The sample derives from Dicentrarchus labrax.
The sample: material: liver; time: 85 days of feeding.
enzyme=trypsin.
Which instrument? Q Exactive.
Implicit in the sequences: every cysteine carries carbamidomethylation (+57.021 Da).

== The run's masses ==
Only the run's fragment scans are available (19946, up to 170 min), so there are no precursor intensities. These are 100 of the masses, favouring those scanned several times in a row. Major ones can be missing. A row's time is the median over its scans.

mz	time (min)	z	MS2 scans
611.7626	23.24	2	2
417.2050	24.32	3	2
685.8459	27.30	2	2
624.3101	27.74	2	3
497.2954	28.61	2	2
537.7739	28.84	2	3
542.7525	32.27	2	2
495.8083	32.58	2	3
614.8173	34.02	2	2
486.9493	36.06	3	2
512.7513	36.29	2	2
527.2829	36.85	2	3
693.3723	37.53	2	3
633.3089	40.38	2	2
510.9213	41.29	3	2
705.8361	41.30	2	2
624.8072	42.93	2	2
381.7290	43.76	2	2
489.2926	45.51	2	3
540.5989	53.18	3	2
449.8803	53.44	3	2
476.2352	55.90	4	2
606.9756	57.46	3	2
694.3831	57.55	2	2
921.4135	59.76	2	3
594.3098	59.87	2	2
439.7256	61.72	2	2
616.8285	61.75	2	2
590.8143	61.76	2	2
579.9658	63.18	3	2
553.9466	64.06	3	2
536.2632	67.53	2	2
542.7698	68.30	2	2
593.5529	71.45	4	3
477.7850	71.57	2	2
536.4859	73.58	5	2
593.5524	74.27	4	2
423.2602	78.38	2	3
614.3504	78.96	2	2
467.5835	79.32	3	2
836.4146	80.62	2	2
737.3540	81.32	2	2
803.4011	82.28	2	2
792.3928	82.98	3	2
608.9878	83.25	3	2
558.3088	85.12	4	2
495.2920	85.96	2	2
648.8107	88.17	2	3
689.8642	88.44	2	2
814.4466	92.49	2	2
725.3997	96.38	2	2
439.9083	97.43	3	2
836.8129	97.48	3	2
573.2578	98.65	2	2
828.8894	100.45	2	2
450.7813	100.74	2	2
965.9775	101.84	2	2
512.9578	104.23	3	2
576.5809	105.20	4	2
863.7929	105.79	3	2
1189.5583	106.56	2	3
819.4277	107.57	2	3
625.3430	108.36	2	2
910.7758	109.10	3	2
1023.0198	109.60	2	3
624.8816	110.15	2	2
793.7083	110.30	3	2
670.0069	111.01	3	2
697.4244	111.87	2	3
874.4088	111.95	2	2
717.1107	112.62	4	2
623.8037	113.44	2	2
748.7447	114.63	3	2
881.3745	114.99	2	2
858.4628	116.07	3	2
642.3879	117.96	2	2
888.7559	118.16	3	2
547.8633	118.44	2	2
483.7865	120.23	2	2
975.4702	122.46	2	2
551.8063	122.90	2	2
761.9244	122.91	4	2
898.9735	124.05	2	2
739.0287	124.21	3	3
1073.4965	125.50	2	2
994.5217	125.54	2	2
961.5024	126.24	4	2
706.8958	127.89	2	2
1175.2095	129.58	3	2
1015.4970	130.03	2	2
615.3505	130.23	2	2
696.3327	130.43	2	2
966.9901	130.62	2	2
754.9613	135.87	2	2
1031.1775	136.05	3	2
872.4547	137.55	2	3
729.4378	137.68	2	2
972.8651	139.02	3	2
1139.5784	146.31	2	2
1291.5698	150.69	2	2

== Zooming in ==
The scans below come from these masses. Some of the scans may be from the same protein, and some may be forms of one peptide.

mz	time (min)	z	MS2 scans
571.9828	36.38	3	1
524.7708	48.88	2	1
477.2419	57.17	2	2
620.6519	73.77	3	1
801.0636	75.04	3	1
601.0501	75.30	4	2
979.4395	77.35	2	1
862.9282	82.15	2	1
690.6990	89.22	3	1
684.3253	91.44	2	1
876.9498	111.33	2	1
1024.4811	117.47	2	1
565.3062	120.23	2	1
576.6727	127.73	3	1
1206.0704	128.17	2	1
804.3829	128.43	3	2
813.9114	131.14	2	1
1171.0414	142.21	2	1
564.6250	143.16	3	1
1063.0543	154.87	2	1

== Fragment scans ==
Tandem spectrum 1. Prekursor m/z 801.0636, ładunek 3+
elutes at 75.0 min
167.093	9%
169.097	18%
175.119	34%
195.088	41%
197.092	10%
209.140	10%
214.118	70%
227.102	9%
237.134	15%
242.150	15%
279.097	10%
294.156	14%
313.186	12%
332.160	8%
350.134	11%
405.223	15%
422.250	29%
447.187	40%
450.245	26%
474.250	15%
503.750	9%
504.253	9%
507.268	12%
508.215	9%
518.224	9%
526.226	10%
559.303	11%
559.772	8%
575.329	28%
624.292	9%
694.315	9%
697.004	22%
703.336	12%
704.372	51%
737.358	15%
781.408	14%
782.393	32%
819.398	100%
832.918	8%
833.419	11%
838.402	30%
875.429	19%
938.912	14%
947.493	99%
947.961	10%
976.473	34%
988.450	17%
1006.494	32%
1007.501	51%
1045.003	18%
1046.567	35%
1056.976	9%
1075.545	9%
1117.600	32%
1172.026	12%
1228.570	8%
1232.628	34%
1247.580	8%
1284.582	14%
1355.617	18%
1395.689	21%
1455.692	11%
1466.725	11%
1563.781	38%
Ions assigned:
175.119 y1
575.329 y4
704.372 y5
819.398 y6
947.493 y7
474.250 y7(2+)
1046.567 y8
1117.600 y9
559.303 y9(2+)
1232.628 y10
1395.689 y11
1466.725 y12
1563.781 y13
782.393 y13(2+)
832.918 y14(2+)
947.961 y16(2+)
976.473 y17(2+)
1045.003 y18(2+)
697.004 y18(3+)
214.118 b2
313.186 b3
450.245 b4
507.268 b5
737.358 b7
838.402 b8
1006.494 b10
503.750 b10(2+)
1284.582 b12
1355.617 b13
197.092 b2-17
422.250 a4
167.093 HG-28 internal
169.097 PA internal
195.088 HG internal
209.140 VH-28 internal
237.134 VH internal
279.097 YD internal
294.156 VHG internal
332.160 PAY internal
350.134 AYD internal
447.187 PAYD internal
518.224 PAYDA internal
504.253 b10(2+) 13C
833.419 y14(2+) 13C
Peptide: VNVHGTETPAYDAVKDETWLR
Certainty: high, 99%
Protein: Malate dehydrogenase (LOC127355049, A0A8C4E2L8)

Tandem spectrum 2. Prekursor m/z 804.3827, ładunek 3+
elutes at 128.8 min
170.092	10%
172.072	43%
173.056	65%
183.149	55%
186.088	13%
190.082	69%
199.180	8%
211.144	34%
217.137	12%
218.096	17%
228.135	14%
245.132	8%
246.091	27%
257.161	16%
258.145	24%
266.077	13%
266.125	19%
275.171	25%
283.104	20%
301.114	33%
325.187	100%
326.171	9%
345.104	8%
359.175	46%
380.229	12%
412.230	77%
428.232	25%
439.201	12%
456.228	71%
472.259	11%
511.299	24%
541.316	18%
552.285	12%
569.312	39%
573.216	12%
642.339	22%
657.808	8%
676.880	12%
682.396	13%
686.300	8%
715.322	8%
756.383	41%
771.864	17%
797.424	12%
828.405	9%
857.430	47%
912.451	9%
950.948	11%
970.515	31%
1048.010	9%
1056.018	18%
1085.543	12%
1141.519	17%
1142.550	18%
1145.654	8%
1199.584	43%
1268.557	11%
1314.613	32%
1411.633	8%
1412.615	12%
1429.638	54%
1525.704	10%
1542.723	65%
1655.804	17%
Ions assigned:
275.171 y2
412.230 y3
511.299 y4
642.339 y5
756.383 y6
857.430 y7
970.515 y8
1085.543 y9
1199.584 y11
1314.613 y12
657.808 y12(2+)
1429.638 y13
715.322 y13(2+)
1542.723 y14
771.864 y14(2+)
1655.804 y15
828.405 y15(2+)
950.948 y17(2+)
1056.018 y19(2+)
173.056 b2
301.114 b3
257.161 y2-18
258.145 y2-17
1411.633 y13-18
1412.615 y13-17
1525.704 y14-17
283.104 b3-18
183.149 PL-28 internal
186.088 GQ internal
211.144 PL internal
217.137 MI-28 internal
218.096 NM-28 internal
228.135 LN internal
245.132 MI internal
246.091 NM internal
266.125 HQ internal
325.187 PLN internal
345.104 DDGG internal
359.175 LNM internal
456.228 PLNM internal
472.259 LNMI internal
569.312 PLNMI internal
682.396 PLNMIL internal
Peptide: DGQPLNMILDDGGDLTNMVHQK
Certainty: high, 99%
Protein: adenosylhomocysteinase (ahcy, A0A8C4GPH7)

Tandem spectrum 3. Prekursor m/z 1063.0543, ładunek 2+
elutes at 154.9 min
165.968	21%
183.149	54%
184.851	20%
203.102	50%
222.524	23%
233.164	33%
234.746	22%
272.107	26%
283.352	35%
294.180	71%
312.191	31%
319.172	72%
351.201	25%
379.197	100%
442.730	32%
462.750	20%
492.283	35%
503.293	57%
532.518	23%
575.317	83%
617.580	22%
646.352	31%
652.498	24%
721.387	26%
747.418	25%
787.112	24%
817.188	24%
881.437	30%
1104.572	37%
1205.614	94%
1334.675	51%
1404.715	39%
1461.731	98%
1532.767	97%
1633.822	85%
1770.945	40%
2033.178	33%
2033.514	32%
Ions assigned:
319.172 y3
503.293 y5
747.418 y7
1104.572 y10
1205.614 y11
1404.715 y13
1461.731 y14
1532.767 y15
1633.822 y16
379.197 b4
492.283 b5
721.387 b8
575.317 b6-18
646.352 b7-18
351.201 a4
294.180 PLT-18 internal
312.191 PLT internal
Peptide: [-17.0265]-QGLPLTAGAQTLEDLMALSGR
Certainty: high, 99%
Protein: Phospholipid-transporting ATPase (atp8a2, A0A8C4EJH2)

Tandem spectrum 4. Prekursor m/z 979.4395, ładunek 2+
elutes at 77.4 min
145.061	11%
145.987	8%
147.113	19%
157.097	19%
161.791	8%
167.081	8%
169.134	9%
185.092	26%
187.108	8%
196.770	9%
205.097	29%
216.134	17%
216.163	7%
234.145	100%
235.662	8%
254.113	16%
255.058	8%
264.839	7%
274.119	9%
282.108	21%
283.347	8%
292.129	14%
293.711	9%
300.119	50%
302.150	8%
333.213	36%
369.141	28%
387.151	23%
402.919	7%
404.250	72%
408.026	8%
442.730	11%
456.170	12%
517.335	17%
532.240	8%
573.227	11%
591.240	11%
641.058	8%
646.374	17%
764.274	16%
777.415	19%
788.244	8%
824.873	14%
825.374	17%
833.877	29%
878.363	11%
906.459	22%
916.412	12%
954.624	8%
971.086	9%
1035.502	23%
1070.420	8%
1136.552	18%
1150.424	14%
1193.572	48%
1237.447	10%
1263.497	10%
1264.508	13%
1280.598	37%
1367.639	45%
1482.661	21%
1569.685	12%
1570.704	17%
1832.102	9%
Ions assigned:
147.113 y1
234.145 y2
333.213 y3
404.250 y4
517.335 y5
646.374 y6
777.415 y7
906.459 y8
1035.502 y9
1136.552 y10
1193.572 y11
1280.598 y12
1367.639 y13
1482.661 y14
1569.685 y15
833.877 y16(2+)
205.097 b2
292.129 b3
591.240 b6
216.134 y2-18
824.873 y16-18(2+)
274.119 b3-18
573.227 b6-18
145.061 GS internal
157.097 SP-28 internal
167.081 SP-18 internal
185.092 SP internal
187.108 VS internal
282.108 PSD-18 internal
300.119 PSD internal
387.151 SPSD internal
825.374 y16-18(2+) 13C
Peptide: FGSPSDSSGTEEMEIAVSK
Certainty: high, 99%
Protein: non-specific serine/threonine protein kinase (A0A8P4KN27)

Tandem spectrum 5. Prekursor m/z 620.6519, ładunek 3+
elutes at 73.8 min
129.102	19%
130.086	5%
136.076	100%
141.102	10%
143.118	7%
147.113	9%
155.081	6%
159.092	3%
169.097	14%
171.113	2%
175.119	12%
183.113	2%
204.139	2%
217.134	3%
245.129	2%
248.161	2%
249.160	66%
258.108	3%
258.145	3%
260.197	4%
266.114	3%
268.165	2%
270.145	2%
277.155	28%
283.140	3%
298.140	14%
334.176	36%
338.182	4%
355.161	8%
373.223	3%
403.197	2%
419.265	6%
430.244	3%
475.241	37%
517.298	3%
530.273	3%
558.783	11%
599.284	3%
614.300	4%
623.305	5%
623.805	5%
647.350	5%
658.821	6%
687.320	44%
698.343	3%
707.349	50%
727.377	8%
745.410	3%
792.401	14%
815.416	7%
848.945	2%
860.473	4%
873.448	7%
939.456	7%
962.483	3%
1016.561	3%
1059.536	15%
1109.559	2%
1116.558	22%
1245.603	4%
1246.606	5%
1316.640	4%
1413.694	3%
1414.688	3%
Ions assigned:
175.119 y1
338.182 y2
475.241 y3
687.320 y5
815.416 y6
962.483 y7
1059.536 y8
530.273 y8(2+)
1116.558 y9
558.783 y9(2+)
1245.603 y10
623.305 y10(2+)
1316.640 y11
658.821 y11(2+)
1413.694 y12
707.349 y12(2+)
792.401 y14(2+)
848.945 y15(2+)
277.155 b2
334.176 b3
614.300 y10-18(2+)
698.343 y12-18(2+)
249.160 a2
141.102 PA-28 internal
143.118 LG-28 internal
155.081 GP internal
169.097 PA internal
171.113 LG internal
217.134 PF-28 internal
245.129 PF internal
258.108 AEG internal
268.165 GLP internal
298.140 PAE internal
355.161 PAEG internal
373.223 PFK internal
430.244 GPFK internal
599.284 PAEGPF internal
136.076 Y immonium
623.805 y10(2+) 13C
1246.606 y10 13C
1414.688 y12 13C
Peptide: YLGLPAEGPFKPDHYR
Certainty: high, 99%
Protein: adenosylhomocysteinase (ahcy, A0A8C4GPH7)

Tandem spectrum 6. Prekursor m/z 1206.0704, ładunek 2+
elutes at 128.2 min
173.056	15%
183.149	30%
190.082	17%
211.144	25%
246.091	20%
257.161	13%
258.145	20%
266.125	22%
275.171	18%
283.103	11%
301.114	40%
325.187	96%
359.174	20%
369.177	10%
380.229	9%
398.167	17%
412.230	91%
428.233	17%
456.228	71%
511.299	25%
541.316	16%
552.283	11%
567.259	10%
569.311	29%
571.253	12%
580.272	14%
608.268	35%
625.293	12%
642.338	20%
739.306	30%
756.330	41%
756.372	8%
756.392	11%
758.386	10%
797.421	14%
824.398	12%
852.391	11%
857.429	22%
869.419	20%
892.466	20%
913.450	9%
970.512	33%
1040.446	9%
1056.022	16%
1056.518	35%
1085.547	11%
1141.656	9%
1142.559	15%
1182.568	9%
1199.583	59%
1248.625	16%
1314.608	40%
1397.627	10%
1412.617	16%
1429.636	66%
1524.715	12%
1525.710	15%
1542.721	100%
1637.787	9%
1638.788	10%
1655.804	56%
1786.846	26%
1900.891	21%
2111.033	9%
Same neutral mass as scan 2, at another charge. The peaks in common include that scan's y8, y9, y11, y12, y13, y14, y15 and y19(2+).
Ions assigned:
275.171 y2
412.230 y3
511.299 y4
642.338 y5
857.429 y7
970.512 y8
1085.547 y9
1142.559 y10
1199.583 y11
1314.608 y12
1429.636 y13
1542.721 y14
1655.804 y15
1786.846 y16
1900.891 y17
2111.033 y19
1056.022 y19(2+)
173.056 b2
301.114 b3
398.167 b4
625.293 b6
756.330 b7
869.419 b8
257.161 y2-18
258.145 y2-17
1182.568 y11-17
1412.617 y13-17
1524.715 y14-18
1637.787 y15-18
1638.788 y15-17
283.103 b3-18
608.268 b6-17
739.306 b7-17
852.391 b8-17
183.149 PL-28 internal
211.144 PL internal
246.091 NM internal
266.125 HQ internal
325.187 PLN internal
359.174 LNM internal
456.228 PLNM internal
569.311 PLNMI internal
1056.518 y19(2+) 13C
1525.710 y14-18 13C
Peptide: DGQPLNMILDDGGDLTNMVHQK
Certainty: high, 99%
Protein: adenosylhomocysteinase (ahcy, A0A8C4GPH7)

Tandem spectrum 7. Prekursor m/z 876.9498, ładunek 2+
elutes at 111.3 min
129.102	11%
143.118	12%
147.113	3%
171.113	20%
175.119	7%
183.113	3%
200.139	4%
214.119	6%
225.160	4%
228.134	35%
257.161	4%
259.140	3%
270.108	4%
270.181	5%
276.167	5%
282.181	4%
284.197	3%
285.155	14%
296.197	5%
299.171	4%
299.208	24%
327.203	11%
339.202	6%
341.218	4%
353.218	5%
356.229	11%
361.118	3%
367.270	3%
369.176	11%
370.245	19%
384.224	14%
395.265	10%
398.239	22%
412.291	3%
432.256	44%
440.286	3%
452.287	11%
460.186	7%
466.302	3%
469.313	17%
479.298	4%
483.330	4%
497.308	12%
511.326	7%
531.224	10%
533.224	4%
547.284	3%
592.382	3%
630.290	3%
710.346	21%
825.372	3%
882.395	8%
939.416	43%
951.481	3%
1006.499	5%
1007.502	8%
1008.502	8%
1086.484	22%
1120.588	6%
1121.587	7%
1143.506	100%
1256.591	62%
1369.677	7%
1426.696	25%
Ions assigned:
175.119 y1
276.167 y2
432.256 y4
547.284 y5
710.346 y6
825.372 y7
882.395 y8
939.416 y9
1086.484 y10
1143.506 y11
1256.591 y12
1369.677 y13
1426.696 y14
171.113 b2
228.134 b3
327.203 b4
384.224 b5
497.308 b6
259.140 y2-17
479.298 b6-18
592.382 b7-18
143.118 a2
200.139 a3
299.208 a4
356.229 a5
469.313 a6
214.119 GVG internal
270.181 VGI internal
284.197 GII internal
285.155 AGVG internal
341.218 GIIG internal
Peptide: VAGVGIIGFGGDYDGVTR
Certainty: high, 99%
Protein: Dipeptidase (dpep1, A0A8C4I3W5)

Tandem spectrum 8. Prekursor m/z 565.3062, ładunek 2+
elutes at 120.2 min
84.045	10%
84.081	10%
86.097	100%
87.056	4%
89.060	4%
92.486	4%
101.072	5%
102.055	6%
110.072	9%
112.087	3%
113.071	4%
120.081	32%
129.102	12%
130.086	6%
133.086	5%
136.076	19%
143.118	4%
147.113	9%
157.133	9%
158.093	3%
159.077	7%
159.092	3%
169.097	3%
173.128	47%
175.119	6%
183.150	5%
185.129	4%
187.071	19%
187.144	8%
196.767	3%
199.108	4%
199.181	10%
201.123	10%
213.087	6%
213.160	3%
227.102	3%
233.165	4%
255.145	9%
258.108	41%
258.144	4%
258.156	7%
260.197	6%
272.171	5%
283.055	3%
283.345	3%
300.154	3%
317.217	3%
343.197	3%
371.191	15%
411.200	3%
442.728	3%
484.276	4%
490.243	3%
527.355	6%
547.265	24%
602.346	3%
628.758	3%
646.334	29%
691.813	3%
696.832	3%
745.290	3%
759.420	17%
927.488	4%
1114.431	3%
Ions assigned:
175.119 y1
272.171 y2
490.243 y4
547.265 y5
646.334 y6
759.420 y7
187.071 b2
258.108 b3
371.191 b4
484.276 b5
158.093 y1-17
255.145 y2-17
159.077 a2
343.197 a4
157.133 AI-28 internal
185.129 AI internal
213.160 LV internal
86.097 L/I immonium
112.087 R-17 immonium
Peptide: DAAILVGSMPR
Certainty: high, 99%
Protein: Malate dehydrogenase (LOC127355049, A0A8C4E2L8)

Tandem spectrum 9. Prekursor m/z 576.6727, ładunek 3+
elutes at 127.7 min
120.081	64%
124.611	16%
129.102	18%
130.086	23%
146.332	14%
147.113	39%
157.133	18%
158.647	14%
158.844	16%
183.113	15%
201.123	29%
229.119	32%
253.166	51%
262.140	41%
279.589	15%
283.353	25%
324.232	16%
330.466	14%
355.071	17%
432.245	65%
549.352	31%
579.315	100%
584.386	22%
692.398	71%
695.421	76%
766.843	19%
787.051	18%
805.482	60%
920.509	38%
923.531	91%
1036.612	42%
Ions assigned:
147.113 y1
262.140 y2
432.245 y4
579.315 y5
692.398 y6
805.482 y7
920.509 y8
695.421 b6
923.531 b8
1036.612 b9
129.102 y1-18
130.086 y1-17
253.166 b2-17
549.352 b5-18
183.113 VT-18 internal
201.123 VT internal
229.119 LD internal
120.081 F immonium
Peptide: LRPVTQLDLLFGLDK
Certainty: high, 99%
Protein: Outer mitochondrial transmembrane helix translocase (A0A8C4NS35)

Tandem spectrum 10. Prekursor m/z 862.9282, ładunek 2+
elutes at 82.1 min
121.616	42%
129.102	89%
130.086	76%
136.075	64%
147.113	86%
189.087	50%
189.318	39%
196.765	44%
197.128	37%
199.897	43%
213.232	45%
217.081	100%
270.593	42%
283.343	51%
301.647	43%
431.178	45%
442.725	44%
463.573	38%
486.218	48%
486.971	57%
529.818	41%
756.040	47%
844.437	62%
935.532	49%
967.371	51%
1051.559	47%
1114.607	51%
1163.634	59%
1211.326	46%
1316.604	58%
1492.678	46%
Ions assigned:
147.113 y1
935.532 y7
1163.634 y9
217.081 b2
431.178 b4
1316.604 b11
129.102 y1-18
130.086 y1-17
189.087 a2
136.075 Y immonium
Peptide: SEVDMLDIRQEYVK
Certainty: fairly high, 90%
Protein: Annexin (anxa11a, A0A8C4GN54)

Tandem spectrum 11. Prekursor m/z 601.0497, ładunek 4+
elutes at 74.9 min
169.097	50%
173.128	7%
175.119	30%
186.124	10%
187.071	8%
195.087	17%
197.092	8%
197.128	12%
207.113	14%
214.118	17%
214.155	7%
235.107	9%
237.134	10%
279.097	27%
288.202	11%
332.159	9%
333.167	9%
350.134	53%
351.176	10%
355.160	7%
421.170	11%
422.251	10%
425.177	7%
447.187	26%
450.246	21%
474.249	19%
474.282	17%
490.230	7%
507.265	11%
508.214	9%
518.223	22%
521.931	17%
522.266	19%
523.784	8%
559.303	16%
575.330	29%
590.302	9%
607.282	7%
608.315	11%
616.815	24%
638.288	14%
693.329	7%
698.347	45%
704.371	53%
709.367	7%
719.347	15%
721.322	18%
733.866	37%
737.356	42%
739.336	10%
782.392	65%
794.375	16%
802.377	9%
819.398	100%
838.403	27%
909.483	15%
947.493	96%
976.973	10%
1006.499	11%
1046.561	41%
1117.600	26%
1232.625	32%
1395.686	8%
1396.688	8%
The same neutral mass as scan 1, at another charge and at about the same time. Recurring here: scan 1's y7, y7(2+), y8, y9, y9(2+), y10, y11 and y13(2+).
Ions assigned:
175.119 y1
288.202 y2
474.282 y3
575.330 y4
704.371 y5
819.398 y6
947.493 y7
474.249 y7(2+)
1046.561 y8
523.784 y8(2+)
1117.600 y9
559.303 y9(2+)
1232.625 y10
616.815 y10(2+)
1395.686 y11
698.347 y11(2+)
733.866 y12(2+)
782.392 y13(2+)
521.931 y13(3+)
214.118 b2
450.246 b4
507.265 b5
608.315 b6
737.356 b7
838.403 b8
1006.499 b10
802.377 y6-17
197.092 b2-17
590.302 b6-18
719.347 b7-18
186.124 a2
422.251 a4
169.097 PA internal
187.071 DA internal
195.087 HG internal
207.113 AY-28 internal
235.107 AY internal
237.134 VH internal
279.097 YD internal
332.159 PAY internal
350.134 AYD internal
351.176 NVH internal
421.170 AYDA internal
425.177 HGTE internal
447.187 PAYD internal
518.223 PAYDA internal
522.266 y13(3+) 13C
1396.688 y11 13C
Peptide: VNVHGTETPAYDAVKDETWLR
Certainty: high, 99%
Protein: Malate dehydrogenase (LOC127355049, A0A8C4E2L8)

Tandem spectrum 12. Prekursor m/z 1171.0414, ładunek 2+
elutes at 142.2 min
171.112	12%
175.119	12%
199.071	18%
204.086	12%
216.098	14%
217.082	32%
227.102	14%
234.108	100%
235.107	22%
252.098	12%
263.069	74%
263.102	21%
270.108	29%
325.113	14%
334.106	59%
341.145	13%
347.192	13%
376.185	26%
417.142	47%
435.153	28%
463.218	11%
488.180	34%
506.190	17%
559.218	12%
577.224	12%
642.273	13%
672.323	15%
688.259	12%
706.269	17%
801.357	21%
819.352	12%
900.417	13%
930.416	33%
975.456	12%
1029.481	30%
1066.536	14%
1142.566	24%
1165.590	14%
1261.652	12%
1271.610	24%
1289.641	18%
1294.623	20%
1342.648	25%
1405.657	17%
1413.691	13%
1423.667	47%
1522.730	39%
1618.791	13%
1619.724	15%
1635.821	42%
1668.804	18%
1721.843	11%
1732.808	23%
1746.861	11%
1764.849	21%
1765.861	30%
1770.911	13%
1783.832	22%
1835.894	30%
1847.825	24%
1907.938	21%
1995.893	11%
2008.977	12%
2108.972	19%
Ions assigned:
234.108 y2
347.192 y3
1165.590 y10
1294.623 y11
1423.667 y12
1522.730 y13
1635.821 y14
1764.849 y15
1835.894 y16
263.069 b2
334.106 b3
435.153 b4
506.190 b5
577.224 b6
706.269 b7
819.352 b8
1619.724 b15
1732.808 b16
1847.825 b17
216.098 y2-18
217.082 y2-17
1405.657 y12-18
1618.791 y14-17
1746.861 y15-18
199.071 b2-64
270.108 b3-64
417.142 b4-18
488.180 b5-18
559.218 b6-18
642.273 b7-64
688.259 b7-18
900.417 b9-18
1668.804 b16-64
1783.832 b17-64
235.107 DF-28 internal
263.102 DF internal
376.185 LDF internal
463.218 DFLS internal
1765.861 y15 13C
Peptide: M[+15.9949]DATAAELVEERDTALDFLSQ
Certainty: high, 99%
Protein: Malate dehydrogenase (LOC127355049, A0A8C4E2L8)

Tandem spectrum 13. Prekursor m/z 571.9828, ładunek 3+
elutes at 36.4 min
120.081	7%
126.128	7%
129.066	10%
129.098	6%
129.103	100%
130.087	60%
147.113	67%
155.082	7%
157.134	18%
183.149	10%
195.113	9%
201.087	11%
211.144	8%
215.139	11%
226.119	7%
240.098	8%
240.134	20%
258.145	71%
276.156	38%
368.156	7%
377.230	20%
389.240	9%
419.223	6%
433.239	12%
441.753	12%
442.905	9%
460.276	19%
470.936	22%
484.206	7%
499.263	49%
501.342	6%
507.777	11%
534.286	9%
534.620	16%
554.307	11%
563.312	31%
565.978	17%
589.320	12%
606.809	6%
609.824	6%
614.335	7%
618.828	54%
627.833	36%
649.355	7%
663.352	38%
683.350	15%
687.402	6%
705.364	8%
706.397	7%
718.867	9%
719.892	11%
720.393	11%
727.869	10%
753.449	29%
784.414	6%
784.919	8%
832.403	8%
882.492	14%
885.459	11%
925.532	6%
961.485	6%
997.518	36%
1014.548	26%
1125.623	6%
Ions assigned: none made
Peptide: unknown

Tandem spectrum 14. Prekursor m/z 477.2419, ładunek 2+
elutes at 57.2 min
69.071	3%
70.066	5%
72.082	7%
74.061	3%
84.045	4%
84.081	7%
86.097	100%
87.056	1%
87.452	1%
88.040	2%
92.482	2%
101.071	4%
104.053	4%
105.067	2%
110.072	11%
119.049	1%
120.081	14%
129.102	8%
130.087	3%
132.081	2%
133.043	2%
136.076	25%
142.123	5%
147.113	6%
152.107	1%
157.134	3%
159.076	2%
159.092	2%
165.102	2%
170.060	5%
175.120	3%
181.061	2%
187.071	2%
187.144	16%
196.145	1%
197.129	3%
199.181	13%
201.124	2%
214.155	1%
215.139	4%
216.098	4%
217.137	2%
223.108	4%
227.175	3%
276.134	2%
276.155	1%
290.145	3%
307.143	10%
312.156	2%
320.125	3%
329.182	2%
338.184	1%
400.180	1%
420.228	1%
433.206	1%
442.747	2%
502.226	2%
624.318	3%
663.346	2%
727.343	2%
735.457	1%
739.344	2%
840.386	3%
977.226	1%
Ions assigned:
147.113 y1
307.143 y2
420.228 y3
624.318 y5
739.344 y6
840.386 y7
215.139 b2
129.102 y1-18
130.087 y1-17
197.129 b2-18
312.156 b3-18
187.144 a2
320.125 DFG internal
433.206 DFGL internal
74.061 T immonium
84.081 K-17 immonium
86.097 L/I immonium
88.040 D immonium
120.081 F immonium
133.043 C(cam) immonium
Peptide: LTDFGLCK
Certainty: low, 50%
Close rivals: ITDFGLCK, low, 50%
I/L variants: identical fragment masses.
Protein: non-specific serine/threonine protein kinase (A0A8P4KN27)

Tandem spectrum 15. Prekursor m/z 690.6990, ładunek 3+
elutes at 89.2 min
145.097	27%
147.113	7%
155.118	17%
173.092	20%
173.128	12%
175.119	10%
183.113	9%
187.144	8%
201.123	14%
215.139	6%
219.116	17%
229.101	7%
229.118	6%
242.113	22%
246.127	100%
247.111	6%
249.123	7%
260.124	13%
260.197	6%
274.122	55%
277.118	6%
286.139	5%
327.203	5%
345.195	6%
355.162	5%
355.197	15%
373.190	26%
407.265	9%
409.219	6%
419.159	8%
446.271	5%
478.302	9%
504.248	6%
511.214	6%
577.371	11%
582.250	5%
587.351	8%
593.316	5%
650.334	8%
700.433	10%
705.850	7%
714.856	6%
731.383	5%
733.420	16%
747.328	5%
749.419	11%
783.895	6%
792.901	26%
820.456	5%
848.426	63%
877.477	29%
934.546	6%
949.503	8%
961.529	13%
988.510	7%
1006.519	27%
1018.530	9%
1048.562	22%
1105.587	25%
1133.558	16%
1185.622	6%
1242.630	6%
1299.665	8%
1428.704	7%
Ions assigned:
175.119 y1
446.271 y4
733.420 y7
961.529 y9
1048.562 y10
1185.622 y11
593.316 y11(2+)
1299.665 y13
650.334 y13(2+)
1428.704 y14
714.856 y14(2+)
792.901 y16(2+)
949.503 y19(2+)
173.092 b2
260.124 b3
705.850 y14-18(2+)
783.895 y16-18(2+)
242.113 b3-18
355.197 b4-18
145.097 a2
286.139 GVE internal
Peptide: TASLIGVEGGHSLDSSLGTLR
Certainty: high, 99%
Protein: Dipeptidase (dpep1, A0A8C4I3W5)
Probably co-isolated: M[+15.9949]VDGLPINDFSR (2+, m/z 690.34): b2 247.111, y3 409.219, b4 419.159, y7 848.426, y9 1018.530, y10 1133.558

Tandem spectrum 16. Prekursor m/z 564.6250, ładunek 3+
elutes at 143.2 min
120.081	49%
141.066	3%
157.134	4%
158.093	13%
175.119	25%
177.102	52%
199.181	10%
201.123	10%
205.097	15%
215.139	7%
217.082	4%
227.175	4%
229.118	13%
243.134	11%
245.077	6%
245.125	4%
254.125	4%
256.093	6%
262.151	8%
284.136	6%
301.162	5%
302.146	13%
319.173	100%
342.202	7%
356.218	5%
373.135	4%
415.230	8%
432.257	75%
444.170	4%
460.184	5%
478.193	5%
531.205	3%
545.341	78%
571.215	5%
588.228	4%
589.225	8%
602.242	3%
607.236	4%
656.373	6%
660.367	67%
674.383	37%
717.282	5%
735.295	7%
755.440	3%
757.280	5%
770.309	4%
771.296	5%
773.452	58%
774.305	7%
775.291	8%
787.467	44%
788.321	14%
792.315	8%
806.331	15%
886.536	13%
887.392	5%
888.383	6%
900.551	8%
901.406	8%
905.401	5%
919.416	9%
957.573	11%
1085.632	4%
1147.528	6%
Ions assigned:
175.119 y1
262.151 y2
319.173 y3
432.257 y4
545.341 y5
660.367 y6
773.452 y7
886.536 y8
957.573 y9
1085.632 y10
205.097 b2
478.193 b5
607.236 b6
735.295 b7
806.331 b8
919.416 b9
1147.528 b11
158.093 y1-17
245.125 y2-17
301.162 y3-18
302.146 y3-17
415.230 y4-17
755.440 y7-18
460.184 b5-18
589.225 b6-18
717.282 b7-18
788.321 b8-18
901.406 b9-18
177.102 a2
199.181 II-28 internal
201.123 ID-28 internal
217.082 TD internal
227.175 II internal
229.118 ID internal
245.077 DE internal
342.202 IID internal
373.135 DEQ internal
444.170 DEQA internal
120.081 F immonium
Peptide: GFGTDEQAIIDLLGSR
Certainty: high, 99%
Protein: Annexin (anxa11a, A0A8C4GN54)

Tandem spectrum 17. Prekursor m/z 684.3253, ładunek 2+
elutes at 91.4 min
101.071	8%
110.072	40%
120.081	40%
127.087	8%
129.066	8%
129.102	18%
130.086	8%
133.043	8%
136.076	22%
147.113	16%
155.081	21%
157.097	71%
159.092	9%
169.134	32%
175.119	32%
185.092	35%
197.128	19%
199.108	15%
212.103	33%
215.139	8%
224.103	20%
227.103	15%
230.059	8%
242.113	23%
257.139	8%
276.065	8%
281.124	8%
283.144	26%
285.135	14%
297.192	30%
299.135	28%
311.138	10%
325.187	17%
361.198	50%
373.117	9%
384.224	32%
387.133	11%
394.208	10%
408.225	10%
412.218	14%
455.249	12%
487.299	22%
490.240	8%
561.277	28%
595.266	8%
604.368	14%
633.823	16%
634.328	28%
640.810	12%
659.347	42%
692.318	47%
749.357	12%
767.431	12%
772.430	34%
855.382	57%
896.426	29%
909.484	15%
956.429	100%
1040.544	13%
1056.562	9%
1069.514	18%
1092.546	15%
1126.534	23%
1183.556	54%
Ions assigned:
175.119 y1
361.198 y2
490.240 y3
561.277 y4
692.318 y5
855.382 y6
956.429 y7
1069.514 y8
1126.534 y9
1183.556 y10
640.810 y11(2+)
185.092 b2
242.113 b3
299.135 b4
412.218 b5
224.103 b3-18
281.124 b4-18
394.208 b5-18
157.097 a2
384.224 a5
127.087 PG-28 internal
155.081 PG internal
197.128 LT-18 internal
212.103 PGG internal
215.139 LT internal
325.187 PGGL internal
136.076 Y immonium
159.092 W immonium
Peptide: SPGGLTYMAEWR
Certainty: high, 99%
Protein: alpha-1,2-Mannosidase (A0A8C4E4G3)

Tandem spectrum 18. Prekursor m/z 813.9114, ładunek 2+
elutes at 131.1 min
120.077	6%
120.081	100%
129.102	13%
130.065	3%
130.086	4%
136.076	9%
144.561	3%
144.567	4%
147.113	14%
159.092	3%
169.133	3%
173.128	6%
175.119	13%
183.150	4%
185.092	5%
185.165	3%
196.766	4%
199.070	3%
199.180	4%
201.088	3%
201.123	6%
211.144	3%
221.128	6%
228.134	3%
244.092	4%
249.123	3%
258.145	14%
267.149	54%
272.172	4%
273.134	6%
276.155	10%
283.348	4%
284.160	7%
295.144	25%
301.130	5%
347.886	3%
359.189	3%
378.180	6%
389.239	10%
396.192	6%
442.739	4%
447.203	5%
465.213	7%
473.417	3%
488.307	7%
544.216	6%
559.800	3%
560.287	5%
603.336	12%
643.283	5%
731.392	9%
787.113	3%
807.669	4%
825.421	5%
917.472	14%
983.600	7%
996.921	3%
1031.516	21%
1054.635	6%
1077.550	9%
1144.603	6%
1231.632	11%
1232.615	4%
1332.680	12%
Ions assigned:
147.113 y1
276.155 y2
389.239 y3
488.307 y4
603.336 y5
731.392 y6
917.472 y7
1031.516 y8
1144.603 y9
1231.632 y10
1332.680 y11
295.144 b2
396.192 b3
129.102 y1-18
130.086 y1-17
258.145 y2-18
378.180 b3-18
465.213 b4-18
267.149 a2
173.128 SI-28 internal
201.123 SI internal
221.128 FT-28 internal
228.134 IN internal
244.092 QD internal
249.123 FT internal
273.134 NW-28 internal
301.130 NW internal
544.216 NWQD internal
120.081 F immonium
159.092 W immonium
Peptide: FFTSINWQDVIEK
Certainty: high, 99%
Protein: non-specific serine/threonine protein kinase (A0A8P4KN27)

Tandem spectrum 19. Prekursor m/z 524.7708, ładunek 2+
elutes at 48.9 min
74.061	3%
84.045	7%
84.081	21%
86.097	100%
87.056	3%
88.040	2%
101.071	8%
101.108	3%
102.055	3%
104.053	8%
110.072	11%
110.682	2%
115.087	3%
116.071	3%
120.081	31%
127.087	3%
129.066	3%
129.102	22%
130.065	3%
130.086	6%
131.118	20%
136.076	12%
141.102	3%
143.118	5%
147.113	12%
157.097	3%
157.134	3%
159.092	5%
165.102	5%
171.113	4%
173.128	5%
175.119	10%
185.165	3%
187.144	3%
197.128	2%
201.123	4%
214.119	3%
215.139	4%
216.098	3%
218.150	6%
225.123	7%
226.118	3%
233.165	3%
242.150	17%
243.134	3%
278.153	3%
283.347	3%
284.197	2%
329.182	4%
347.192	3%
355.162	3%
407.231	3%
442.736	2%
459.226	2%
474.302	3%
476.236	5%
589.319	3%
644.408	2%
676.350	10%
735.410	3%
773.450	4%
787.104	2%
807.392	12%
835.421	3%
Ions assigned:
147.113 y1
218.150 y2
347.192 y3
476.236 y4
589.319 y5
676.350 y6
807.392 y7
242.150 b2
129.102 y1-18
130.086 y1-17
201.123 y2-17
329.182 y3-18
459.226 y8-18(2+)
225.123 b2-17
215.139 LE-28 internal
243.134 LE internal
84.045 E-18 immonium
84.081 K-17 immonium
86.097 L/I immonium
101.071 Q immonium
101.108 K immonium
102.055 E immonium
104.053 M immonium
Peptide: LQMSLEEAK
Certainty: high, 99%
Protein: Cingulin like 1 (CGNL1, A0A8C4F7V5)

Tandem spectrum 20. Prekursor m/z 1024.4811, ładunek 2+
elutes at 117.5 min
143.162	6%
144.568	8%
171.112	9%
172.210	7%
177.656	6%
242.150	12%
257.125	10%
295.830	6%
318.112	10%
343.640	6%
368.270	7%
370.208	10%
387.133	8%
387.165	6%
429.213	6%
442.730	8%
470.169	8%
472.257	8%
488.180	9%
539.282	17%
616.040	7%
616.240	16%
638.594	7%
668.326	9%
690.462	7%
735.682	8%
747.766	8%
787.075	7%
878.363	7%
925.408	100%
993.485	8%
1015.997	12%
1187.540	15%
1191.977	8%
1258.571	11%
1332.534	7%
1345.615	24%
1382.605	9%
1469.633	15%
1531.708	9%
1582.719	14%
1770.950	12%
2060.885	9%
Ions assigned:
539.282 y4
668.326 y5
925.408 y7
1187.540 y9
1258.571 y10
1345.615 y11
171.112 b2
242.150 b3
370.208 b4
257.125 GAQ internal
387.133 PCE internal
488.180 PCET internal
616.240 PCETQ internal
Peptide: LGAQFWSAYVPCETQYK
Certainty: high, 99%
Protein: Dipeptidase (dpep1, A0A8C4I3W5)

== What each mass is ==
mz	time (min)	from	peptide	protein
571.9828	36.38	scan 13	unassigned	-
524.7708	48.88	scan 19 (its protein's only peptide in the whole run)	LQMSLEEAK	CGNL1 (rests on one peptide)
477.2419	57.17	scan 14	LTDFGLCK (I or L uncertain)	non-specific serine/threonine protein kinase (A0A8P4KN27)
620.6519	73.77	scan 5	YLGLPAEGPFKPDHYR	ahcy
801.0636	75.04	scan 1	VNVHGTETPAYDAVKDETWLR	Malate dehydrogenase (A0A8C4E2L8)
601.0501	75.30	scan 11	VNVHGTETPAYDAVKDETWLR	Malate dehydrogenase (A0A8C4E2L8)
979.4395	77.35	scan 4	FGSPSDSSGTEEMEIAVSK	non-specific serine/threonine protein kinase (A0A8P4KN27)
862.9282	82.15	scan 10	SEVDMLDIRQEYVK	anxa11a
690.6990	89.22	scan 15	TASLIGVEGGHSLDSSLGTLR	dpep1
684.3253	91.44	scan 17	SPGGLTYMAEWR	alpha-1,2-Mannosidase (A0A8C4E4G3)
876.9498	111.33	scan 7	VAGVGIIGFGGDYDGVTR	dpep1
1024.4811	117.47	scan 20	LGAQFWSAYVPCETQYK	dpep1
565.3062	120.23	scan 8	DAAILVGSMPR	Malate dehydrogenase (A0A8C4E2L8)
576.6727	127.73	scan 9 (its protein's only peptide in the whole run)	LRPVTQLDLLFGLDK	Outer mitochondrial transmembrane helix translocase (A0A8C4NS35) (rests on one peptide)
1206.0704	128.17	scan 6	DGQPLNMILDDGGDLTNMVHQK	ahcy
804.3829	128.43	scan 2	DGQPLNMILDDGGDLTNMVHQK	ahcy
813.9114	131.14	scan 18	FFTSINWQDVIEK	non-specific serine/threonine protein kinase (A0A8P4KN27)
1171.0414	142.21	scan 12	M[+15.9949]DATAAELVEERDTALDFLSQ	Malate dehydrogenase (A0A8C4E2L8)
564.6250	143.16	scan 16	GFGTDEQAIIDLLGSR	anxa11a
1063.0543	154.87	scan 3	[-17.0265]-QGLPLTAGAQTLEDLMALSGR	atp8a2

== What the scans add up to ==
- Scans 1, 8, 11 and 12: 3 peptides of Malate dehydrogenase (LOC127355049, A0A8C4E2L8). These scans cover residues 100-110, 218-238 and 331-351 of its 351 residues.
- Scans 2, 5 and 6: 2 peptides of adenosylhomocysteinase (ahcy, A0A8C4GPH7). These scans cover residues 122-143 and 417-432 of its 433 residues.
- Scans 4, 14 and 18: 3 peptides of non-specific serine/threonine protein kinase (A0A8P4KN27). These scans cover residues 180-198, 347-354 and 464-476 of its 537 residues.
- Scans 7, 15 and 20: 3 peptides of Dipeptidase (dpep1, A0A8C4I3W5). These scans cover residues 82-98, 140-160 and 299-316 of its 420 residues.
- Scans 10 and 16: 2 peptides of Annexin (anxa11a, A0A8C4GN54). These scans cover residues 280-295 and 527-540 of its 570 residues.